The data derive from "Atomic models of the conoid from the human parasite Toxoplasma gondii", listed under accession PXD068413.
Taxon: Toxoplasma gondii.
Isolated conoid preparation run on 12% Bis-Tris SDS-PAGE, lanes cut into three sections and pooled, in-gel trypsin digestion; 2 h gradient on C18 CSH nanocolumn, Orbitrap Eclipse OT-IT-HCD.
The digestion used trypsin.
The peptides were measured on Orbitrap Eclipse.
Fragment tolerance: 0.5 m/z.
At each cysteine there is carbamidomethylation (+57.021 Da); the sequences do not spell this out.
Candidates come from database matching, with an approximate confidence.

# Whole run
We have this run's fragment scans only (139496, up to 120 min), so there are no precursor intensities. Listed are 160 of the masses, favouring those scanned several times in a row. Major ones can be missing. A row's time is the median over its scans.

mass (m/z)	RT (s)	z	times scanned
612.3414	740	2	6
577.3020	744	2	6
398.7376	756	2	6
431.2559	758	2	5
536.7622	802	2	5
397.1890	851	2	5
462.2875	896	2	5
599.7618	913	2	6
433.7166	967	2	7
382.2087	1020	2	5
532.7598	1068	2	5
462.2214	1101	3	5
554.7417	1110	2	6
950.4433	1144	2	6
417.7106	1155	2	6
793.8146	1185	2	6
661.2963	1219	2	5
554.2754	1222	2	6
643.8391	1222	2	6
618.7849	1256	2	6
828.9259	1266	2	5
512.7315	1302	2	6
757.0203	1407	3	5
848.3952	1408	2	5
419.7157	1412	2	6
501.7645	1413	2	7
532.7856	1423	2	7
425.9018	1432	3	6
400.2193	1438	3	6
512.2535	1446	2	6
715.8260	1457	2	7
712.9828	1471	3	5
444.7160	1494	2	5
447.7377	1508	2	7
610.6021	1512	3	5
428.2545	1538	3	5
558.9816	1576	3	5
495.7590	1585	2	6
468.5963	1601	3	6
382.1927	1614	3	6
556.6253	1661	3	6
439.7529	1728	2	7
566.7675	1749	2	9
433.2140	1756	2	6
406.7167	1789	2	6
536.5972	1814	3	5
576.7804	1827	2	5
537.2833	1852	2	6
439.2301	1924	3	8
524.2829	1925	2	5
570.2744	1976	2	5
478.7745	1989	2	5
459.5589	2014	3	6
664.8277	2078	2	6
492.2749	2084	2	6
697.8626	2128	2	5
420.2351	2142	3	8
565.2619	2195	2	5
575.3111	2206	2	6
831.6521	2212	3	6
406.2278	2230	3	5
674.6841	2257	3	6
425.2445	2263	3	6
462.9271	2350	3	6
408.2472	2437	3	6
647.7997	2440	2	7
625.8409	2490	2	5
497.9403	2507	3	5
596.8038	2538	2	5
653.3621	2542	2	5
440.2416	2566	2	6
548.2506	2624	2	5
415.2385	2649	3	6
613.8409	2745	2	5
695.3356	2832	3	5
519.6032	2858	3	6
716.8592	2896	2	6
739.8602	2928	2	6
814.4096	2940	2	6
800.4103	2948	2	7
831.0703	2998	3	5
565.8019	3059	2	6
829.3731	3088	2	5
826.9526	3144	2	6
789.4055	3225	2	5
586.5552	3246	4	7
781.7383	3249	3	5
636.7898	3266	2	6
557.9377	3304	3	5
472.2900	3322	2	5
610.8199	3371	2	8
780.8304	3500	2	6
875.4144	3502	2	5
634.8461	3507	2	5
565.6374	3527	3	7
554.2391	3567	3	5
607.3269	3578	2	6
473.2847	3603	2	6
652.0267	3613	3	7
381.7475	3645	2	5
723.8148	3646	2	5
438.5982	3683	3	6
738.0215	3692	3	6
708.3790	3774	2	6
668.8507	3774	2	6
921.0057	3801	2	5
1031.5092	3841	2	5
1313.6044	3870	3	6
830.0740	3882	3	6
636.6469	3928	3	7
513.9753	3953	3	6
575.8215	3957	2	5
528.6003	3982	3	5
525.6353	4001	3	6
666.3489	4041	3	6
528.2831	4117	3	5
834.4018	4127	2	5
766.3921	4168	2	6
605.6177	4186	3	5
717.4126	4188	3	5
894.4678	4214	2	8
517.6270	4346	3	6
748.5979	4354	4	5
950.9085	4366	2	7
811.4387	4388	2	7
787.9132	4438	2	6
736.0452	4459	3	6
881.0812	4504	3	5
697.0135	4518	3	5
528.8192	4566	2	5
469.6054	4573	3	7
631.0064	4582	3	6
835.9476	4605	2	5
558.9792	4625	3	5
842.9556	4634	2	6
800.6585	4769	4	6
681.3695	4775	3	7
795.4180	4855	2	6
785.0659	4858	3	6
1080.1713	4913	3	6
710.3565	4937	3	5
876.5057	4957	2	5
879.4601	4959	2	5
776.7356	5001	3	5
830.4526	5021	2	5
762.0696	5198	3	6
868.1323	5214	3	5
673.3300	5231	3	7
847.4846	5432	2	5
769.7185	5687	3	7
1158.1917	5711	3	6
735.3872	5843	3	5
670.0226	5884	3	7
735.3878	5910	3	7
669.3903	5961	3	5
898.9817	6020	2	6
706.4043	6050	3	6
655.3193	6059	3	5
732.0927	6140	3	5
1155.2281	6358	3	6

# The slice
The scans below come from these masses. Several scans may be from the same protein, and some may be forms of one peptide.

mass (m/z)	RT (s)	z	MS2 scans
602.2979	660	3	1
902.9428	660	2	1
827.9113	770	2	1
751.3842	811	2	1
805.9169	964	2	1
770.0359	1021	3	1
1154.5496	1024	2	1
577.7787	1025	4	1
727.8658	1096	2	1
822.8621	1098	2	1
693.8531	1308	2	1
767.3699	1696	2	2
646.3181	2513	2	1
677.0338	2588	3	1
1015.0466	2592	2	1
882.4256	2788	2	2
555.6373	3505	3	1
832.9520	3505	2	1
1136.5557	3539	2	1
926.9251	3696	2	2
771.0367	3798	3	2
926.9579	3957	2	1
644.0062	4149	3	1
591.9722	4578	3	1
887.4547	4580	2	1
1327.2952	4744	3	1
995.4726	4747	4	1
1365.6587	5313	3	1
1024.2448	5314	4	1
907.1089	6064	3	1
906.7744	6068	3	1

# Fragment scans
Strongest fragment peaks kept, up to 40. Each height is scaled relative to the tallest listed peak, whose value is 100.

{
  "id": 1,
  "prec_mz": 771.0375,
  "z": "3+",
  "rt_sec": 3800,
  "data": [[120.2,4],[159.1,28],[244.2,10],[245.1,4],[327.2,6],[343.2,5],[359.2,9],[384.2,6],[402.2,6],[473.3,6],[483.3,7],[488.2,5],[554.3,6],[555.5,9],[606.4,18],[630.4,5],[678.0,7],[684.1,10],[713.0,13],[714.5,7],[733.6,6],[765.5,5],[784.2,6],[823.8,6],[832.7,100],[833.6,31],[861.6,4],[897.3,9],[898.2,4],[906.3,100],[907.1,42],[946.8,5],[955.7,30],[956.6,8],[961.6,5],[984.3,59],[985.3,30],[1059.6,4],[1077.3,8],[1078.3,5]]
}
Interpretation: GTWGVFPTVSGDRETDTGSVSR (90%)
From: Adaptin c-terminal domain-containing protein (TGME49_272600, S8F1V8)
Explained peaks:
120.2,imm. F
244.2,y2-H2O
327.2,b3-H2O
343.2,y3-H2O
384.2,b4-H2O
402.2,b4
483.3,b5-H2O
488.2,y5-NH3
554.3,y10(2+)
555.5,y16(3+)
606.4,y6
630.4,b6-H2O
684.1,y13(2+)
733.6,y14(2+)
784.2,y15(2+)
832.7,y16(2+)
897.3,y17-H2O(2+)
906.3,y17(2+)
955.7,y18(2+)
984.3,y19(2+)
1077.3,y20(2+)

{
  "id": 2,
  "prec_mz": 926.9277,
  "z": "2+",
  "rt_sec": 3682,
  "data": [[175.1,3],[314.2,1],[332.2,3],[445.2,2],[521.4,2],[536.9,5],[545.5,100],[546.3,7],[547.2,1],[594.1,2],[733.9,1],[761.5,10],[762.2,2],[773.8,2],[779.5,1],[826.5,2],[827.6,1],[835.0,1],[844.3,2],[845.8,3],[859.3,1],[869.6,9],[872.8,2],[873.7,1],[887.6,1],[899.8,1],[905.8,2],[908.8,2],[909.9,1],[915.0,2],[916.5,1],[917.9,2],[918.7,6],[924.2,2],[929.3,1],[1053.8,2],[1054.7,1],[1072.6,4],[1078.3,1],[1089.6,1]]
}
Interpretation: DTDLFGDPGREEFQAR (99%)
From: Adaptin c-terminal domain-containing protein (TGME49_272600, S8F1V8)
Explained peaks:
175.1,y1
332.2,b3
521.4,y4
545.5,y9(2+)
761.5,y13(2+) or y6-H2O
869.6,y15(2+)
917.9,prec-H2O(2+)
1072.6,y9-NH3

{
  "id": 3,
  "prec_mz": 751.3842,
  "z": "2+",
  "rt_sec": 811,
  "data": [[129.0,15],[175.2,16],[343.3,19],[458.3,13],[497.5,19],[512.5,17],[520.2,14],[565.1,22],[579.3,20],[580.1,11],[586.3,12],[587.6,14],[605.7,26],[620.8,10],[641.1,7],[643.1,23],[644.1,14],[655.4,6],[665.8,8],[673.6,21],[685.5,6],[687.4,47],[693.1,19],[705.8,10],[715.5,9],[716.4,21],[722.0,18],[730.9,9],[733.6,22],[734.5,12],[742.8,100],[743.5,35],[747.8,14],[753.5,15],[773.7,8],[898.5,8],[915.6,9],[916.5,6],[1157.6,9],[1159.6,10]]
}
Interpretation: KSELEAEESRPAR (99%)
From: Adaptin c-terminal domain-containing protein (TGME49_272600, S8F1V8)
Explained peaks:
175.2,y1
343.3,y3
458.3,b4
579.3,y10(2+)
586.3,y5
655.4,b12-H2O(2+)
687.4,y12(2+)
715.5,y6
742.8,prec-H2O(2+)
915.6,y8
916.5,b8
1157.6,y10
1159.6,b10

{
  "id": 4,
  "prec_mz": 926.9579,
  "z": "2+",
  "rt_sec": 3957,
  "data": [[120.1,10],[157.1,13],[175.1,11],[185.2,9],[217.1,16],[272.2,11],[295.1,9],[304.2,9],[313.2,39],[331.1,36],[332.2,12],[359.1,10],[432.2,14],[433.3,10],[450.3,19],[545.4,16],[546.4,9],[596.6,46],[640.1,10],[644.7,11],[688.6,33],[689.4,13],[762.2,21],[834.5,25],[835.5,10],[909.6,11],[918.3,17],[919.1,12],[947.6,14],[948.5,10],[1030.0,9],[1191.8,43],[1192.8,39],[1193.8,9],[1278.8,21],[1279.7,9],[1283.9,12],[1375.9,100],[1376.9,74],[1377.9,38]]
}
Interpretation: ESNFPSPFLSSDLKER (99%)
From: Adaptin c-terminal domain-containing protein (TGME49_272600, S8F1V8)
Explained peaks:
120.1,imm. F
157.1,y1-H2O
175.1,y1
217.1,b2
304.2,y2
313.2,b3-H2O
331.1,b3
432.2,y3
450.3,a4
545.4,y4
596.6,y10(2+)
640.1,y11(2+)
688.6,y12(2+)
762.2,y13(2+)
834.5,y7
835.5,y7 isotope
918.3,prec-H2O(2+)
947.6,y8
948.5,y8 isotope
1191.8,y10
1192.8,y10 isotope
1278.8,y11
1279.7,y11 isotope
1375.9,y12
1376.9,y12 isotope

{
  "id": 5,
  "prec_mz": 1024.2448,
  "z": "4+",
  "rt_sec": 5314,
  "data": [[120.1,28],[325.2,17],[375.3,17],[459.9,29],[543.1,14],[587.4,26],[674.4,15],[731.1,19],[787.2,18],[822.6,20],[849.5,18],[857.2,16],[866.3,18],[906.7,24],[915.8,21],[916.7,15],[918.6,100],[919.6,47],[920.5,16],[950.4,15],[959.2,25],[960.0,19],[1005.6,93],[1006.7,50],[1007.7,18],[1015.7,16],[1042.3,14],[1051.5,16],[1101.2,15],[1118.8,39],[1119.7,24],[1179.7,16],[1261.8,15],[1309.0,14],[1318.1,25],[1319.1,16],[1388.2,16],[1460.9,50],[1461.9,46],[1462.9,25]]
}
Interpretation: SARPSPGPVSCQTSCASVSPSVSSFLPSSAISPFSPDISR (90%)
From: Adaptin c-terminal domain-containing protein (TGME49_272600, S8F1V8)
Explained peaks:
120.1,imm. F
375.3,y3
459.9,y8(2+) or b10-H2O(2+)
587.4,y5
674.4,y6
731.1,y14(2+)
787.2,b15(2+)
822.6,b16(2+)
849.5,b9
866.3,b17(2+)
915.8,b18(2+)
918.6,y8
919.6,y8 isotope
959.2,b19(2+)
1005.6,y9
1006.7,y9 isotope
1042.3,b21-H2O(2+)
1118.8,y10
1119.7,y10 isotope
1261.8,y25(2+)
1309.0,b26-H2O(2+)
1460.9,y14
1461.9,y14 isotope

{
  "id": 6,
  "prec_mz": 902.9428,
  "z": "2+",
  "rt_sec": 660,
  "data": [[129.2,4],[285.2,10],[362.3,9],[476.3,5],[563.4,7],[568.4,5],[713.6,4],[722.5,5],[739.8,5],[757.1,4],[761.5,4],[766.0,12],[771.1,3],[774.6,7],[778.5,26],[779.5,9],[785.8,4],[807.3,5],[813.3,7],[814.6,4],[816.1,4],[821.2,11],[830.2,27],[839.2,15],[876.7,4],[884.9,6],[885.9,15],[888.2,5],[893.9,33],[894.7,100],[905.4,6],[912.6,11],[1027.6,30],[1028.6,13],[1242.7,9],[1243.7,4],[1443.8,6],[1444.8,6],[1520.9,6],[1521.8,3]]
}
Interpretation: RKPGESSAVDSQSNSQK (99%)
From: Adaptin c-terminal domain-containing protein (TGME49_272600, S8F1V8)
Explained peaks:
285.2,b2
362.3,y3
476.3,y4
563.4,y5
568.4,b5
722.5,b14(2+)
761.5,y7-NH3
766.0,b15(2+)
778.5,y7
779.5,y7 isotope
816.1,y16-H2O(2+)
821.2,b16-H2O(2+)
830.2,b16(2+)
893.9,prec-H2O(2+)
912.6,b9
1027.6,b10
1028.6,b10 isotope
1242.7,b12
1243.7,b12 isotope
1443.8,b14
1444.8,b14 isotope
1520.9,y15
1521.8,y15 isotope

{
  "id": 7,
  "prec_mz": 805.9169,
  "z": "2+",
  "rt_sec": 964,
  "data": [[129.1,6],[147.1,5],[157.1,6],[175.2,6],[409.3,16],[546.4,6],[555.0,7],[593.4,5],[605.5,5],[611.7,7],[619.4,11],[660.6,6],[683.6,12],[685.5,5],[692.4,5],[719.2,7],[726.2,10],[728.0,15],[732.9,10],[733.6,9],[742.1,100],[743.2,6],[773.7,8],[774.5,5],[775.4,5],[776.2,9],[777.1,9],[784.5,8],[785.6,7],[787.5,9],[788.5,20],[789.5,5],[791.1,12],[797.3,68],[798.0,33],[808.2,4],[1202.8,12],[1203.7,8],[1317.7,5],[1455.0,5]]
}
Interpretation: RHDEATRLEEQVK (99%)
From: Adaptin c-terminal domain-containing protein (TGME49_272600, S8F1V8)
Explained peaks:
147.1,y1
409.3,b3
555.0,b9(2+)
619.4,b10(2+)
683.6,b11(2+)
692.4,b6-H2O
728.0,y12(2+)
732.9,b12(2+)
797.3,prec-H2O(2+)
1202.8,y10
1203.7,y10 isotope
1317.7,y11

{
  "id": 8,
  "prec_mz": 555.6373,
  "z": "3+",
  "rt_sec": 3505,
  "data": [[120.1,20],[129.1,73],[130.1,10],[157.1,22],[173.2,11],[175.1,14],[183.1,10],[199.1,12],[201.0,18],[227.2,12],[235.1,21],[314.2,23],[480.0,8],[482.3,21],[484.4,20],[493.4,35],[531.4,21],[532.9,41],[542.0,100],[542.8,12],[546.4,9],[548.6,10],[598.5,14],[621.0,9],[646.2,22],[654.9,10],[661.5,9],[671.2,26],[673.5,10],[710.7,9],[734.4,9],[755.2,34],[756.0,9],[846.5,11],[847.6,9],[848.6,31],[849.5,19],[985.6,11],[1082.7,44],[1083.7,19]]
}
Interpretation: GVAELLPHTESVASVR (99%)
From: Adaptin c-terminal domain-containing protein (TGME49_272600, S8F1V8)
Explained peaks:
129.1,a2
157.1,b2
175.1,y1
480.0,y13(3+)
484.4,y9-H2O(2+)
493.4,y9(2+)
531.4,y5
532.9,y10-H2O(2+)
542.0,y10(2+)
598.5,y11(2+)
654.9,y12(2+)
755.2,y14(2+)
848.6,y8
849.5,y8 isotope
985.6,y9
1082.7,y10
1083.7,y10 isotope

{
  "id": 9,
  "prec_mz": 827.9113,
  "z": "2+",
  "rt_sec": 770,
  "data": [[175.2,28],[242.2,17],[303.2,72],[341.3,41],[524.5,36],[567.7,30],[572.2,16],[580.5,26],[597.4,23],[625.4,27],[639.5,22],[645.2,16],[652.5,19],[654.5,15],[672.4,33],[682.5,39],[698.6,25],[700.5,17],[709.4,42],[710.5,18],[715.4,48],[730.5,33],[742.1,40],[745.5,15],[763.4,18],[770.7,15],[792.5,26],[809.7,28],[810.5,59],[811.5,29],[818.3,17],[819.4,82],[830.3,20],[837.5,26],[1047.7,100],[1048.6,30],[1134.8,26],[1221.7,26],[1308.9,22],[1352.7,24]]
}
Interpretation: ATSSSSSPLQGPHDKR (99%)
From: Adaptin c-terminal domain-containing protein (TGME49_272600, S8F1V8)
Explained peaks:
175.2,y1
242.2,b3-H2O
303.2,y2
524.5,y9(2+)
567.7,y10(2+)
652.5,y5
698.6,y13(2+)
709.4,y6
710.5,y6 isotope
742.1,y14(2+)
792.5,y15(2+)
819.4,prec-H2O(2+)
837.5,y7
1047.7,y9
1048.6,y9 isotope
1134.8,y10
1221.7,y11
1308.9,y12
1352.7,b14

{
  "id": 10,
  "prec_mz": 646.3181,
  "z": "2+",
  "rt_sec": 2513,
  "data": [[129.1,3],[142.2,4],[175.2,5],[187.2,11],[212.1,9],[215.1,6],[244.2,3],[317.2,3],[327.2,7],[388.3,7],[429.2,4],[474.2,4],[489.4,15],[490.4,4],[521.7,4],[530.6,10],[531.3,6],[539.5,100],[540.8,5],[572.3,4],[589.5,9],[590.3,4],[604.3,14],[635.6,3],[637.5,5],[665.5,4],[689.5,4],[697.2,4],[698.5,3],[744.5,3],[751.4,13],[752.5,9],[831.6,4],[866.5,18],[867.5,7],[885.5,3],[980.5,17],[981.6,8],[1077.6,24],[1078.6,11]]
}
Interpretation: LTPNDFDTAAAR (99%)
From: Adaptin c-terminal domain-containing protein (TGME49_272600, S8F1V8)
Explained peaks:
175.2,y1
187.2,a2
215.1,b2
317.2,y3
388.3,y4
489.4,y5
490.4,y5 isotope
530.6,y10-H2O(2+)
539.5,y10(2+)
604.3,y6
637.5,prec-H2O(2+)
751.4,y7
866.5,y8
867.5,y8 isotope
980.5,y9
981.6,y9 isotope
1077.6,y10
1078.6,y10 isotope

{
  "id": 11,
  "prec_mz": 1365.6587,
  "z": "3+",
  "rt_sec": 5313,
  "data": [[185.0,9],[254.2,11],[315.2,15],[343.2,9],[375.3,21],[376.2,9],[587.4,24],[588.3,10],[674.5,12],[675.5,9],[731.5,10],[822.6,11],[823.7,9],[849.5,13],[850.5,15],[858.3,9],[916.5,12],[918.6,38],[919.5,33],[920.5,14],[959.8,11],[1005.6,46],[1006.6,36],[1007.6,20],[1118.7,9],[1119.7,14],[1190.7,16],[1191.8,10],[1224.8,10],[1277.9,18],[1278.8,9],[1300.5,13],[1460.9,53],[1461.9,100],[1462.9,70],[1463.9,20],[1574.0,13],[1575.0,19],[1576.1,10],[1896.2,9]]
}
Interpretation: SARPSPGPVSCQTSCASVSPSVSSFLPSSAISPFSPDISR with an M+1 precursor (85%); none of these (15%)
From: Adaptin c-terminal domain-containing protein (TGME49_272600, S8F1V8)
Explained peaks:
315.2,b3
375.3,y3
587.4,y5
588.3,y5 isotope
674.5,y6
822.6,b16(2+)
849.5,b9
918.6,y8
1005.6,y9
1006.6,y9 isotope
1118.7,y10
1224.8,b12
1460.9,y14
1574.0,y15

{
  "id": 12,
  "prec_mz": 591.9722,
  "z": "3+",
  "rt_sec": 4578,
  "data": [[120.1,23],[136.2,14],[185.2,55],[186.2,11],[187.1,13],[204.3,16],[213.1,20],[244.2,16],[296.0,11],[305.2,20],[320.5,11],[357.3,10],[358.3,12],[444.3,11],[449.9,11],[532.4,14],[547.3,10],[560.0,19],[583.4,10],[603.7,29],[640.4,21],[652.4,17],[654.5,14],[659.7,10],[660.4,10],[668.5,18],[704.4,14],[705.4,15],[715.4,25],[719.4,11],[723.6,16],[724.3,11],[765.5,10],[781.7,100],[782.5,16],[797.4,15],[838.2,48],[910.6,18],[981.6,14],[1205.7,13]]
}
Interpretation: VLDQLSHALEAYETGK (99%)
From: Adaptin c-terminal domain-containing protein (TGME49_272600, S8F1V8)
Explained peaks:
136.2,imm. Y
185.2,a2
187.1,y2-NH3
204.3,y2
213.1,b2
305.2,y3
560.0,y10(2+)
603.7,y11(2+)
659.7,y12(2+)
668.5,y6
724.3,y13(2+)
765.5,a7
781.7,y14(2+)
797.4,y7
838.2,y15(2+)
910.6,y8
981.6,y9
1205.7,y11

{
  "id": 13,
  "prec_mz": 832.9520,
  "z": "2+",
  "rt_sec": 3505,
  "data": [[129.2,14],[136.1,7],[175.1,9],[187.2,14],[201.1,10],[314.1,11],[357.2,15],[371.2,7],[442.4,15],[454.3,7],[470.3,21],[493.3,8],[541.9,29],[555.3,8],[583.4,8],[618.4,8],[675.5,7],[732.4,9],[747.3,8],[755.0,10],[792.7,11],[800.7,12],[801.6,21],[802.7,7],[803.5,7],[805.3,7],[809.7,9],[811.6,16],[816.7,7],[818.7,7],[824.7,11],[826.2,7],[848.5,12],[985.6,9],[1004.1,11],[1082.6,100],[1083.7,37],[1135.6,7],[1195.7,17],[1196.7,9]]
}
Same neutral mass as scan 8, at another charge and at about the same time. The peaks in common include scan 8's y1, y8, y9, y9(2+), y10, y10(2+) and y14(2+).
Interpretation: GVAELLPHTESVASVR (99%)
From: Adaptin c-terminal domain-containing protein (TGME49_272600, S8F1V8)
Explained peaks:
129.2,a2
175.1,y1
357.2,b4
442.4,a5
470.3,b5
493.3,y9(2+)
541.9,y10(2+)
555.3,a6
583.4,b6
618.4,y6
747.3,y7
755.0,y14(2+)
848.5,y8
985.6,y9
1082.6,y10
1083.7,y10 isotope
1195.7,y11
1196.7,y11 isotope

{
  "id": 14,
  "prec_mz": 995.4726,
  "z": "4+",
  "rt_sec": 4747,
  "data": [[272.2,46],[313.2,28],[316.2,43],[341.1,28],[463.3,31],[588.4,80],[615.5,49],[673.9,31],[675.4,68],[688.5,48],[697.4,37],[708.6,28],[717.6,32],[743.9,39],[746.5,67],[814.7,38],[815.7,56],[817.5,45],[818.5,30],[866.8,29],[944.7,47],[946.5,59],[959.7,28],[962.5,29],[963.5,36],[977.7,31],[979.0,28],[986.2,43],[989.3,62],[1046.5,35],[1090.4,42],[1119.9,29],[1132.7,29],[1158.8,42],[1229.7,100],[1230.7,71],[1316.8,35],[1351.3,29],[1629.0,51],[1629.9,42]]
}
Interpretation: ASPAATPQAHVSDEAAASPGAPFAFPSQSPWEAASPTNTR with an M+1 precursor (85%); none of these (15%)
From: Adaptin c-terminal domain-containing protein (TGME49_272600, S8F1V8)
Explained peaks:
588.4,y5
615.5,y11(2+)
675.4,y6
708.6,b15-H2O(2+)
717.6,b15(2+)
746.5,y7
817.5,y8
818.5,y8 isotope
944.7,b21(2+)
946.5,y9
1132.7,y10
1158.8,y22(2+)
1229.7,y11
1230.7,y11 isotope
1316.8,y12
1629.0,y15
1629.9,y15 isotope

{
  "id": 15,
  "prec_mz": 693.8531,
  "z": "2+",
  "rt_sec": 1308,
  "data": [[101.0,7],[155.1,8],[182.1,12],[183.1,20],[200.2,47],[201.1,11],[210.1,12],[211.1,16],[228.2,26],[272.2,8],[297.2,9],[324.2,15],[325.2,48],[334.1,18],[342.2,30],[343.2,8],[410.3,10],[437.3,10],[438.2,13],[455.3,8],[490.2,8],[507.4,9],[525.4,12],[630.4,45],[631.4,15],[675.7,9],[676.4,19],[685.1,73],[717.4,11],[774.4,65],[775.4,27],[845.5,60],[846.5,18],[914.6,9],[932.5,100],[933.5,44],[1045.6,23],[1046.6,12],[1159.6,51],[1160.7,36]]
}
Interpretation: QVNLSAGSPSSSPR (99%)
From: Adaptin c-terminal domain-containing protein (TGME49_272600, S8F1V8)
Explained peaks:
101.0,a1
200.2,a2
210.1,b2-H2O
211.1,b2-NH3
228.2,b2
272.2,y2
324.2,b3-H2O
325.2,b3-NH3
342.2,b3
437.3,b4-H2O
438.2,b4-NH3
455.3,b4
525.4,b5-NH3
630.4,y6
631.4,y6 isotope
685.1,prec-H2O(2+)
717.4,y7
774.4,y8
775.4,y8 isotope
845.5,y9
846.5,y9 isotope
914.6,y10-H2O
932.5,y10
933.5,y10 isotope
1045.6,y11
1046.6,y11 isotope
1159.6,y12
1160.7,y12 isotope

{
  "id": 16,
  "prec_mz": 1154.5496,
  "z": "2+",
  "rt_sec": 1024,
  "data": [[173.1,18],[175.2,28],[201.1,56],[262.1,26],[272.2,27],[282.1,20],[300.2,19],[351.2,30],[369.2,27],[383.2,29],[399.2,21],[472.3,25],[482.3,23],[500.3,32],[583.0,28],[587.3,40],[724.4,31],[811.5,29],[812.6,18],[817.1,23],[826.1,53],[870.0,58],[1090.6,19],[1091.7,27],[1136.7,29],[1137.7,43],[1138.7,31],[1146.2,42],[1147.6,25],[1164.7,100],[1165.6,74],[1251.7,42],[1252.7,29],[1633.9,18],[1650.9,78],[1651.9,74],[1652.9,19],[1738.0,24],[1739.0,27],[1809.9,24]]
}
Interpretation: EAVSLASPNSTSPQQSHSTHSR (99%)
From: Adaptin c-terminal domain-containing protein (TGME49_272600, S8F1V8)
Explained peaks:
173.1,a2
175.2,y1
201.1,b2
262.1,y2
272.2,a3
282.1,b3-H2O
300.2,b3
369.2,b4-H2O
399.2,y3
472.3,a5
482.3,b5-H2O or y4-H2O
500.3,y4 or b5
587.3,y5
724.4,y6
811.5,y7
812.6,y7 isotope
817.1,y15-H2O(2+)
826.1,y15(2+)
1147.6,y10-NH3
1164.7,y10
1165.6,y10 isotope
1251.7,y11
1252.7,y11 isotope
1633.9,y15-NH3
1650.9,y15
1651.9,y15 isotope

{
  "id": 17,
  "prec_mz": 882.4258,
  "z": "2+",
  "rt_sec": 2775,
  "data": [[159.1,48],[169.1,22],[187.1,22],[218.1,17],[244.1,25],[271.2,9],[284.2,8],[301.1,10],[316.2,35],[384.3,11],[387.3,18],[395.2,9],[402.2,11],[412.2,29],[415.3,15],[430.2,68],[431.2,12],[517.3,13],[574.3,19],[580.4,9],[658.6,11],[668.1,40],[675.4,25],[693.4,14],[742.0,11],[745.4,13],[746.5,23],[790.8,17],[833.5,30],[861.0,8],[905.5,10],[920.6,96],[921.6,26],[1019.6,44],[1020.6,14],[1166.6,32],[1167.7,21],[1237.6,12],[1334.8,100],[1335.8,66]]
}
Interpretation: SVGGEPAFVSSATGSPDAK (99%)
From: Adaptin c-terminal domain-containing protein (TGME49_272600, S8F1V8)
Explained peaks:
159.1,a2
169.1,b2-H2O
187.1,b2
218.1,y2
244.1,b3
301.1,b4
316.2,y3-NH3
402.2,a5
412.2,b5-H2O or y4-H2O
430.2,y4 or b5
517.3,y5
574.3,y6
580.4,b7-H2O
668.1,y14(2+)
675.4,y7
745.4,b8
746.5,y8
833.5,y9
920.6,y10
921.6,y10 isotope
1019.6,y11
1020.6,y11 isotope
1166.6,y12
1167.7,y12 isotope
1237.6,y13
1334.8,y14
1335.8,y14 isotope

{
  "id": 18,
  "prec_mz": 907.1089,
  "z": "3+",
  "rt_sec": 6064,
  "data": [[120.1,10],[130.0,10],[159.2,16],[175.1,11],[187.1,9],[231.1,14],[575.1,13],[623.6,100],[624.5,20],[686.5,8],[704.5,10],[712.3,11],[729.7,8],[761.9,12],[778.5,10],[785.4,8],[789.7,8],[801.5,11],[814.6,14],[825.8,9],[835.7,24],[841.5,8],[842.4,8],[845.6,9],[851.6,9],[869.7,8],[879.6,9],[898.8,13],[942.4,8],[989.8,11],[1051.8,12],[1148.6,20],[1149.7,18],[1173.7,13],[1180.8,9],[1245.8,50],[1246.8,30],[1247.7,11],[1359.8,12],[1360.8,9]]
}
Interpretation: TEASPLLEM[+15.9949]NAWNPPSLFTVAEER with an M+1 precursor (90%)
From: Adaptin c-terminal domain-containing protein (TGME49_272600, S8F1V8)
Explained peaks:
120.1,imm. F
159.2,imm. W
175.1,y1
231.1,b2
575.1,y10(2+)
623.6,y11(2+)
686.5,y6-H2O
704.5,y6
712.3,b7
841.5,b8
851.6,y7
1051.8,y9
1148.6,y10
1149.7,y10 isotope
1173.7,b11
1245.8,y11
1246.8,y11 isotope
1359.8,y12 or b12

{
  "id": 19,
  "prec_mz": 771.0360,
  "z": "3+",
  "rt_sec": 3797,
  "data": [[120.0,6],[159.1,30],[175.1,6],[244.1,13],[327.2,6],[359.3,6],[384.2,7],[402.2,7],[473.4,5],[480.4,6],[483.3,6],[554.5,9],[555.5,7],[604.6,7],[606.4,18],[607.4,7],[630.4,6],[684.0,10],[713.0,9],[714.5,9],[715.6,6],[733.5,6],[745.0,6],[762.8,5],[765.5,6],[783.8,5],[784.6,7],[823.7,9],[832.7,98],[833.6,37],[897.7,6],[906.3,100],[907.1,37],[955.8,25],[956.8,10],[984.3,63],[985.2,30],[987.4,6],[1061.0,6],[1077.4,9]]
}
The same precursor as scan 1 and at about the same time. Recurring here: that scan's y13(2+), y14(2+), y15(2+), y16(2+), y17(2+), y18(2+), y19(2+) and y20(2+).
Interpretation: GTWGVFPTVSGDRETDTGSVSR (99%)
From: Adaptin c-terminal domain-containing protein (TGME49_272600, S8F1V8)
Explained peaks:
120.0,imm. F
175.1,y1
244.1,y2-H2O
327.2,b3-H2O
384.2,b4-H2O
402.2,b4
483.3,b5-H2O
554.5,y10(2+)
604.6,y17(3+)
606.4,y6
607.4,y6 isotope
630.4,b6-H2O
684.0,y13(2+)
733.5,y14(2+)
783.8,y15(2+)
823.7,y16-H2O(2+)
832.7,y16(2+)
906.3,y17(2+)
955.8,y18(2+)
984.3,y19(2+)
1077.4,y20(2+)

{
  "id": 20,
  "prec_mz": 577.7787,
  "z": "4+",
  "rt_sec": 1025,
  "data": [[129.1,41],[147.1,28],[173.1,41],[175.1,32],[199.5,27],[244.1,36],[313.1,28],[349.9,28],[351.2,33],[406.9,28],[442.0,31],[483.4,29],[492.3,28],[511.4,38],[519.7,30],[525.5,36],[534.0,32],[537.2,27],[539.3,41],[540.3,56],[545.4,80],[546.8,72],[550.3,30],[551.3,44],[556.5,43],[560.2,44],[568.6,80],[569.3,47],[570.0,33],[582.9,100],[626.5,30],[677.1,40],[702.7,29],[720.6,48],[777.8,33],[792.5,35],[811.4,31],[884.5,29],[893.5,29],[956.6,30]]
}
Interpretation: EAVSLASPNSTSPQQSHSTHSR (90%)
From: Adaptin c-terminal domain-containing protein (TGME49_272600, S8F1V8)
Explained peaks:
173.1,a2
175.1,y1
551.3,y15(3+)
582.9,y10(2+)
626.5,y11(2+)
677.1,y12(2+)
720.6,y13(2+)
777.8,y14(2+)
811.4,y7
956.6,b10

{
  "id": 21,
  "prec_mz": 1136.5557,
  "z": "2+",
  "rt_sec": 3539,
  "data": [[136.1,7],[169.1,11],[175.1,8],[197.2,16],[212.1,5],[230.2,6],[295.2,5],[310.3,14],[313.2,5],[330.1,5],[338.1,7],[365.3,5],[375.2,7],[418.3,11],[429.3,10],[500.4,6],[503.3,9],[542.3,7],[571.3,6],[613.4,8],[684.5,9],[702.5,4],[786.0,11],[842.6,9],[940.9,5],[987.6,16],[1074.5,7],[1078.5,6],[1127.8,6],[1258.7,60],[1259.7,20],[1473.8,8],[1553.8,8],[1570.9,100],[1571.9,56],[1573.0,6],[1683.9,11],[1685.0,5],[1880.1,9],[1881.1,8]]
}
Interpretation: AASYPVLPSQPSSPCQVAQER (99%)
From: Adaptin c-terminal domain-containing protein (TGME49_272600, S8F1V8)
Explained peaks:
136.1,imm. Y
175.1,y1
212.1,b3-H2O
230.2,b3
365.3,a4
375.2,b4-H2O
503.3,y4
571.3,b6-H2O
684.5,b7-H2O
702.5,b7
786.0,y14(2+)
842.6,y15(2+)
940.9,y17(2+)
987.6,y8
1074.5,y9
1127.8,prec-H2O(2+)
1258.7,y11
1259.7,y11 isotope
1473.8,y13
1553.8,y14-NH3
1570.9,y14
1571.9,y14 isotope
1683.9,y15
1685.0,y15 isotope
1880.1,y17
1881.1,y17 isotope

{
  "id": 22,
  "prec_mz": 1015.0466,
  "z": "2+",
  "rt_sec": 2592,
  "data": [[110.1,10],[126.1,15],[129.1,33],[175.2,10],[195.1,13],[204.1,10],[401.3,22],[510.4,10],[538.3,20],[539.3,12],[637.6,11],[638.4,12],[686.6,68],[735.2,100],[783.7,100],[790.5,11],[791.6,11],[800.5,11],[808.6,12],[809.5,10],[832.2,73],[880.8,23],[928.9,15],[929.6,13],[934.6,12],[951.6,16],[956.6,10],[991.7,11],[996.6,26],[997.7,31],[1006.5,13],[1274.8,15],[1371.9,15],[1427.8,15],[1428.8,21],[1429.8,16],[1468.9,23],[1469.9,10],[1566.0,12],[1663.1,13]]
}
Interpretation: TAPPPPPPPAATPAAGPPAPTR (90%)
From: Adaptin c-terminal domain-containing protein (TGME49_272600, S8F1V8)
Explained peaks:
175.2,y1
638.4,y6
686.6,y15(2+)
735.2,y16(2+)
783.7,y17(2+)
832.2,y18(2+)
880.8,y19(2+)
934.6,y10
1274.8,y14
1371.9,y15
1468.9,y16
1469.9,y16 isotope
1566.0,y17
1663.1,y18

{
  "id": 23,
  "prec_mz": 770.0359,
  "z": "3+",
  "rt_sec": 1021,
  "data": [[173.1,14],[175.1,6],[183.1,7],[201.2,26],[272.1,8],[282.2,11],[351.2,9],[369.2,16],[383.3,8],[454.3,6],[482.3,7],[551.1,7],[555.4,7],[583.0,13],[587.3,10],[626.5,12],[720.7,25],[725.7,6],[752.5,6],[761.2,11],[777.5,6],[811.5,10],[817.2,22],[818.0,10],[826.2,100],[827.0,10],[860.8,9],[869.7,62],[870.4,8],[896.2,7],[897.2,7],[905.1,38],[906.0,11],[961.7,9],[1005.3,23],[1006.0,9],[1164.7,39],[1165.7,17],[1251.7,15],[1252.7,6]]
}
The same neutral mass as scan 20, in a different charge state and at about the same time. Shared peaks include that scan's y1, y7, y10(2+), y11(2+), y13(2+), y14(2+) and y15(3+).
Interpretation: EAVSLASPNSTSPQQSHSTHSR (99%)
From: Adaptin c-terminal domain-containing protein (TGME49_272600, S8F1V8)
Explained peaks:
173.1,a2
175.1,y1
183.1,b2-H2O
201.2,b2
282.2,b3-H2O
369.2,b4-H2O
551.1,y15(3+)
583.0,y10(2+)
587.3,y5
626.5,y11(2+)
720.7,y13(2+)
777.5,y14(2+)
811.5,y7
826.2,y15(2+)
869.7,y16(2+)
905.1,y17(2+) or b18(2+)
961.7,y18(2+)
1005.3,y19(2+)
1164.7,y10
1165.7,y10 isotope
1251.7,y11
1252.7,y11 isotope

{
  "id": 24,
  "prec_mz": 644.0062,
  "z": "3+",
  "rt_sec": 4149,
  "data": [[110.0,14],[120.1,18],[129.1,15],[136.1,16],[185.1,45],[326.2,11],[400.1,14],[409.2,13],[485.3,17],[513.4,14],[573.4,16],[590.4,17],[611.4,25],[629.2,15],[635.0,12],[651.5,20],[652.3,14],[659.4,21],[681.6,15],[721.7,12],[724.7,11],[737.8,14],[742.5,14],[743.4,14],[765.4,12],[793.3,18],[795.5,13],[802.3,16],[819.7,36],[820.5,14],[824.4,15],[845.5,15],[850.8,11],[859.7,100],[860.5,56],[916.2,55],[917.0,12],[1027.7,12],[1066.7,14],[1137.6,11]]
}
Compared with scan 12, this peptide measures about 156.10 Da heavier. Moved by the same mass, divided by the ion's charge: scan 12's y6 to 824.4 (y7 here), y8 to 1066.7 (y9 here), y9 to 1137.6 (y10 here), y11(2+) to 681.6 (y12(2+) here), y12(2+) to 737.8 (y13(2+) here).
Interpretation: VLDQLSHALEAYETGKR (99%)
From: Adaptin c-terminal domain-containing protein (TGME49_272600, S8F1V8)
Explained peaks:
110.0,imm. H
136.1,imm. Y
185.1,a2
573.4,y5-NH3 or y15(3+)
590.4,y5
611.4,y16(3+)
681.6,y12(2+)
737.8,y13(2+)
765.4,a7
802.3,y14(2+)
824.4,y7
859.7,y15(2+)
916.2,y16(2+)
1066.7,y9
1137.6,y10

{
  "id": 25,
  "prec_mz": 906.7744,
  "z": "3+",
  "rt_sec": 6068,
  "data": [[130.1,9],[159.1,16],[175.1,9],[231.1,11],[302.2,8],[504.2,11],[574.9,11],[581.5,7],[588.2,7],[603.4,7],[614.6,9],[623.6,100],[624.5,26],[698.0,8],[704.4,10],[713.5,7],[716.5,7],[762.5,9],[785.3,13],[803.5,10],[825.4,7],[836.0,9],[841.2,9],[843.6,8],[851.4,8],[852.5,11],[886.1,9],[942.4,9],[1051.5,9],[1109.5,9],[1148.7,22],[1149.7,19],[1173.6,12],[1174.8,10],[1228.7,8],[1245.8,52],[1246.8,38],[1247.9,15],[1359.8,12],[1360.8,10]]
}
Interpretation: TEASPLLEM[+15.9949]NAWNPPSLFTVAEER (99%)
From: Adaptin c-terminal domain-containing protein (TGME49_272600, S8F1V8)
Explained peaks:
159.1,imm. W
175.1,y1
231.1,b2
302.2,b3
504.2,y4
574.9,y10(2+)
581.5,b6-H2O
603.4,y5
623.6,y11(2+)
704.4,y6
825.4,b15-H2O(2+)
851.4,y7
1051.5,y9
1148.7,y10
1149.7,y10 isotope
1173.6,b11
1174.8,b11 isotope
1228.7,y11-NH3
1245.8,y11
1246.8,y11 isotope
1359.8,y12 or b12

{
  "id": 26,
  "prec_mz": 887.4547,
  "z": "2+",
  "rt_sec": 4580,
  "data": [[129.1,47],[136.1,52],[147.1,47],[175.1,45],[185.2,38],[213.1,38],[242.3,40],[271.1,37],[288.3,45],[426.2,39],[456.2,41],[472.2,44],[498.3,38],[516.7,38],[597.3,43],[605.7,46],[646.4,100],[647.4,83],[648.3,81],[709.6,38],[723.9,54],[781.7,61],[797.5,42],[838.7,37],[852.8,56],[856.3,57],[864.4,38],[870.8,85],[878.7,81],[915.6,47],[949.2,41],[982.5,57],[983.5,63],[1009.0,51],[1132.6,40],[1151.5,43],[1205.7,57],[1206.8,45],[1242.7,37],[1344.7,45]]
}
Same neutral mass as scan 12, at another charge and at about the same time. Shared peaks include that scan's b2, y7, y11, y13(2+) and y14(2+).
Interpretation: VLDQLSHALEAYETGK (99%)
From: Adaptin c-terminal domain-containing protein (TGME49_272600, S8F1V8)
Explained peaks:
129.1,y1-H2O
136.1,imm. Y
147.1,y1
185.2,a2
213.1,b2
456.2,b4
597.3,y5
723.9,y13(2+)
781.7,y14(2+)
797.5,y7
864.4,b8
878.7,prec-H2O(2+)
1205.7,y11
1206.8,y11 isotope

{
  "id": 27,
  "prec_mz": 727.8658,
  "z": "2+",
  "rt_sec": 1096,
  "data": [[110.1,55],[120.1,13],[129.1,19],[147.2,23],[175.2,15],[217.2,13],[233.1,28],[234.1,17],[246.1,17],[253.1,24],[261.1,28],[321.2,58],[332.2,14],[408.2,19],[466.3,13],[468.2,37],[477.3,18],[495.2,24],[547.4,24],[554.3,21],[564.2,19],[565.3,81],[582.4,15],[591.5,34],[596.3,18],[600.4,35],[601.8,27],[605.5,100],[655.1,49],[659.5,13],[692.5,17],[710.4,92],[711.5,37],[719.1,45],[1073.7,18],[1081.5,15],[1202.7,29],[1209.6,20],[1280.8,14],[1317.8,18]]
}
Relative to scan 7, this peptide measures about 156.10 Da lighter. The peaks in common include scan 7's y1, y10 and y11. Shifted by that mass, divided by the ion's charge: that scan's b3 to 253.1 (b2 here), b11(2+) to 605.5 (b10(2+) here), b12(2+) to 655.1 (b11(2+) here).
Interpretation: HDEATRLEEQVK (99%)
From: Adaptin c-terminal domain-containing protein (TGME49_272600, S8F1V8)
Explained peaks:
129.1,y1-H2O
147.2,y1
246.1,y2
253.1,b2
554.3,b5
601.8,y10(2+)
605.5,b10(2+)
655.1,b11(2+)
659.5,y11(2+)
692.5,b6-H2O
710.4,b6
711.5,b6 isotope
719.1,prec-H2O(2+)
1073.7,y9
1081.5,b9
1202.7,y10
1209.6,b10
1317.8,y11

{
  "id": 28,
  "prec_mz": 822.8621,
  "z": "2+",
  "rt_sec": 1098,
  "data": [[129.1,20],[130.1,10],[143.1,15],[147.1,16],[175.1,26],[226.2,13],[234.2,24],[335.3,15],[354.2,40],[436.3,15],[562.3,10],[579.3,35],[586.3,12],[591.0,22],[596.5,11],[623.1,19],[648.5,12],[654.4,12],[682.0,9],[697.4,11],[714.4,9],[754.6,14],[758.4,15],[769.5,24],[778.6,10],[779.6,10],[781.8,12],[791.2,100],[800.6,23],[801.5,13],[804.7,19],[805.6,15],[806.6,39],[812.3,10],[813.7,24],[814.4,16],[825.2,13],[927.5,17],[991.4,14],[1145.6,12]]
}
Interpretation: AVDDGRM[+15.9949]DDFATTSK (99%)
From: Adaptin c-terminal domain-containing protein (TGME49_272600, S8F1V8)
Explained peaks:
129.1,y1-H2O
143.1,a2
147.1,y1
234.2,y2
335.3,y3
436.3,y4
586.3,a6
623.1,y11(2+)
654.4,y6
769.5,y7
813.7,prec-H2O(2+)
991.4,b9

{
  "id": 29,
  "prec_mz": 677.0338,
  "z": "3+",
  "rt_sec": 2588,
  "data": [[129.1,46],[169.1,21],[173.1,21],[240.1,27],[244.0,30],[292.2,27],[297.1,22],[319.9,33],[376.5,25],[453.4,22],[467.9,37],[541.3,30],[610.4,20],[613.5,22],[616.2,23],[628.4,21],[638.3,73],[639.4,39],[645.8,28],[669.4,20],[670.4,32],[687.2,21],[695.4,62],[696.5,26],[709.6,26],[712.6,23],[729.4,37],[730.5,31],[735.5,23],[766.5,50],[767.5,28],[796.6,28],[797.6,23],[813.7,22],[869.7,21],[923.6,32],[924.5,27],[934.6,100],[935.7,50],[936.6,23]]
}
Interpretation: TAPPPPPPPAATPAAGPPAPTR (90%)
From: Adaptin c-terminal domain-containing protein (TGME49_272600, S8F1V8)
Explained peaks:
173.1,b2
319.9,y6(2+)
467.9,y10(2+)
541.3,y5
638.3,y6
639.4,y6 isotope
695.4,y7
766.5,y8
767.5,y8 isotope
923.6,b10
934.6,y10
935.7,y10 isotope

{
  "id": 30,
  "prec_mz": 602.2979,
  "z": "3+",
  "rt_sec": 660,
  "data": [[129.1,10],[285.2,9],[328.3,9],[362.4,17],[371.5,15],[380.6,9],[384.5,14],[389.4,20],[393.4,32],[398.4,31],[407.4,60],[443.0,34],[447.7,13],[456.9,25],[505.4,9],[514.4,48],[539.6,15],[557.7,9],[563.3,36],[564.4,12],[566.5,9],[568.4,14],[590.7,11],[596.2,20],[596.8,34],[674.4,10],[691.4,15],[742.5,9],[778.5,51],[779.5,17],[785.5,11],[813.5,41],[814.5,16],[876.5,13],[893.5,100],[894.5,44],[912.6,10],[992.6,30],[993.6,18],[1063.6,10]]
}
Same neutral mass as scan 6, at another charge and at about the same time. The peaks in common include that scan's b2, b5, b9, y3, y5 and y7.
Interpretation: RKPGESSAVDSQSNSQK (99%)
From: Adaptin c-terminal domain-containing protein (TGME49_272600, S8F1V8)
Explained peaks:
129.1,a1 or y1-H2O
285.2,b2
328.3,b6(2+)
362.4,y3
398.4,b8-H2O(2+)
407.4,b8(2+)
447.7,y8(2+) or b9-H2O(2+)
456.9,b9(2+)
514.4,b10(2+)
557.7,b11(2+)
563.3,y5
564.4,y5 isotope
568.4,b5
674.4,y6-NH3
691.4,y6
742.5,b7
778.5,y7
779.5,y7 isotope
813.5,b8
814.5,b8 isotope
876.5,y8-NH3
893.5,y8
894.5,y8 isotope
912.6,b9
992.6,y9
993.6,y9 isotope
1063.6,y10

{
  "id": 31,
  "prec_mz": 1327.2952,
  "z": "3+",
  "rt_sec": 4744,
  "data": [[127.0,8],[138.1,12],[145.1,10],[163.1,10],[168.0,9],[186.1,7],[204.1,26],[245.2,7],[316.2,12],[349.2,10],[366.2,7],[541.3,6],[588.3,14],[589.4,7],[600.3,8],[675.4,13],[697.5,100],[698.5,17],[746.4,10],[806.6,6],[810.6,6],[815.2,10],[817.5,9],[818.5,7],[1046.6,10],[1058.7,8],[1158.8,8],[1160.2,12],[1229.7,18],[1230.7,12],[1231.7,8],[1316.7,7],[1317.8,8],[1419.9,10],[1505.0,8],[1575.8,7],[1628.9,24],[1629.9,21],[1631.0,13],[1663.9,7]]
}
Interpretation: ASPAATPQAHVSDEAAASPGAPFAFPSQSPWEAASPTNTR with an M+2 precursor (75%); ASPAATPQAHVSDEAAASPGAPFAFPSQ[+0.9840]SPWEAASPTNTR with an M+1 precursor (15%)
A deamidated peptide is hard to tell from a heavier isotope of the unmodified one.
From: Adaptin c-terminal domain-containing protein (TGME49_272600, S8F1V8)
Explained peaks under the best match:
588.3,y5
589.4,y5 isotope
675.4,y6
746.4,y7
815.2,y15(2+)
817.5,y8
1158.8,y22(2+)
1229.7,y11
1230.7,y11 isotope
1316.7,y12
1575.8,b17
1628.9,y15
1629.9,y15 isotope

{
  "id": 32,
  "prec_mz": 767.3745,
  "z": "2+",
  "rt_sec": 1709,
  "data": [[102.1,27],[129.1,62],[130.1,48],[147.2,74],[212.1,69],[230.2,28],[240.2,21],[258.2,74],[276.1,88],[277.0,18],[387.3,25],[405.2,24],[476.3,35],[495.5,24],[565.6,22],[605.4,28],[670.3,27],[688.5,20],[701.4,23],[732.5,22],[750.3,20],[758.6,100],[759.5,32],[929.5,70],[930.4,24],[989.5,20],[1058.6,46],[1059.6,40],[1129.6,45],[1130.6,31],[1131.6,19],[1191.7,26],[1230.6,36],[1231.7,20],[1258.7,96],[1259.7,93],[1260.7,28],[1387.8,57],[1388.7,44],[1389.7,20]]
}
Interpretation: ASALSDRLDEAEEK (99%)
From: Adaptin c-terminal domain-containing protein (TGME49_272600, S8F1V8)
Explained peaks:
129.1,y1-H2O
147.2,y1
230.2,b3
258.2,y2-H2O
276.1,y2
387.3,y3-H2O
405.2,y3
476.3,y4
495.5,y8(2+)
565.6,b11(2+)
605.4,y5
688.5,y12(2+)
701.4,b7
758.6,prec-H2O(2+)
929.5,b9
930.4,b9 isotope
989.5,y8
1058.6,b10
1129.6,b11
1130.6,b11 isotope
1191.7,y10
1258.7,b12
1259.7,b12 isotope
1387.8,b13
1388.7,b13 isotope

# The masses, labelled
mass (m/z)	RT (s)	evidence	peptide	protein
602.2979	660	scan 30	RKPGESSAVDSQSNSQK	Adaptin c-terminal domain-containing protein (S8F1V8)
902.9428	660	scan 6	RKPGESSAVDSQSNSQK	Adaptin c-terminal domain-containing protein (S8F1V8)
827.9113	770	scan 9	ATSSSSSPLQGPHDKR	Adaptin c-terminal domain-containing protein (S8F1V8)
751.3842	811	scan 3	KSELEAEESRPAR	Adaptin c-terminal domain-containing protein (S8F1V8)
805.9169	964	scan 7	RHDEATRLEEQVK	Adaptin c-terminal domain-containing protein (S8F1V8)
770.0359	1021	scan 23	EAVSLASPNSTSPQQSHSTHSR	Adaptin c-terminal domain-containing protein (S8F1V8)
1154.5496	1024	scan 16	EAVSLASPNSTSPQQSHSTHSR	Adaptin c-terminal domain-containing protein (S8F1V8)
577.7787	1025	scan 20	EAVSLASPNSTSPQQSHSTHSR	Adaptin c-terminal domain-containing protein (S8F1V8)
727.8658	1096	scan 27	HDEATRLEEQVK	Adaptin c-terminal domain-containing protein (S8F1V8)
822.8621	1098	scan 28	AVDDGRM[+15.9949]DDFATTSK	Adaptin c-terminal domain-containing protein (S8F1V8)
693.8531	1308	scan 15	QVNLSAGSPSSSPR	Adaptin c-terminal domain-containing protein (S8F1V8)
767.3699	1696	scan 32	ASALSDRLDEAEEK	Adaptin c-terminal domain-containing protein (S8F1V8)
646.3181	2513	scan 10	LTPNDFDTAAAR	Adaptin c-terminal domain-containing protein (S8F1V8)
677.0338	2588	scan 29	TAPPPPPPPAATPAAGPPAPTR	Adaptin c-terminal domain-containing protein (S8F1V8)
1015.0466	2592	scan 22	TAPPPPPPPAATPAAGPPAPTR	Adaptin c-terminal domain-containing protein (S8F1V8)
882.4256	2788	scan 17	SVGGEPAFVSSATGSPDAK	Adaptin c-terminal domain-containing protein (S8F1V8)
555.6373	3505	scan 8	GVAELLPHTESVASVR	Adaptin c-terminal domain-containing protein (S8F1V8)
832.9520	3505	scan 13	GVAELLPHTESVASVR	Adaptin c-terminal domain-containing protein (S8F1V8)
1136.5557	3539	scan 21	AASYPVLPSQPSSPCQVAQER	Adaptin c-terminal domain-containing protein (S8F1V8)
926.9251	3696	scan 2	DTDLFGDPGREEFQAR	Adaptin c-terminal domain-containing protein (S8F1V8)
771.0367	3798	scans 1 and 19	GTWGVFPTVSGDRETDTGSVSR	Adaptin c-terminal domain-containing protein (S8F1V8)
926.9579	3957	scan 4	ESNFPSPFLSSDLKER	Adaptin c-terminal domain-containing protein (S8F1V8)
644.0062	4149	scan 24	VLDQLSHALEAYETGKR	Adaptin c-terminal domain-containing protein (S8F1V8)
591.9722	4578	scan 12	VLDQLSHALEAYETGK	Adaptin c-terminal domain-containing protein (S8F1V8)
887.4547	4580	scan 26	VLDQLSHALEAYETGK	Adaptin c-terminal domain-containing protein (S8F1V8)
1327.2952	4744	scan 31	ASPAATPQAHVSDEAAASPGAPFAFPSQSPWEAASPTNTR with an M+2 precursor (uncertain)	Adaptin c-terminal domain-containing protein (S8F1V8)
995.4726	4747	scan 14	ASPAATPQAHVSDEAAASPGAPFAFPSQSPWEAASPTNTR with an M+1 precursor	Adaptin c-terminal domain-containing protein (S8F1V8)
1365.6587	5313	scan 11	SARPSPGPVSCQTSCASVSPSVSSFLPSSAISPFSPDISR with an M+1 precursor	Adaptin c-terminal domain-containing protein (S8F1V8)
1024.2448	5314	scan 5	SARPSPGPVSCQTSCASVSPSVSSFLPSSAISPFSPDISR	Adaptin c-terminal domain-containing protein (S8F1V8)
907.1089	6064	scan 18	TEASPLLEM[+15.9949]NAWNPPSLFTVAEER with an M+1 precursor	Adaptin c-terminal domain-containing protein (S8F1V8)
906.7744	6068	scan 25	TEASPLLEM[+15.9949]NAWNPPSLFTVAEER	Adaptin c-terminal domain-containing protein (S8F1V8)

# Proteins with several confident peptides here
- Scans 1, 2, 3, 4, 5, 6, 7, 8, 9, 10, 11, 12, 13, 14, 15, 16, 17, 18, 19, 20, 21, 22, 23, 24, 25, 26, 27, 28, 29, 30, 31 and 32: 22 peptides of Adaptin c-terminal domain-containing protein (TGME49_272600, S8F1V8). These scans cover residues 21-42, 121-152, 172-211, 309-324, 551-587, 593-608, 618-634, 637-655, 669-684, 691-706, 723-743, 772-785, 828-849, 858-869, 971-992, 1048-1060, 1172-1185 and 1226-1265 of its 1672 residues.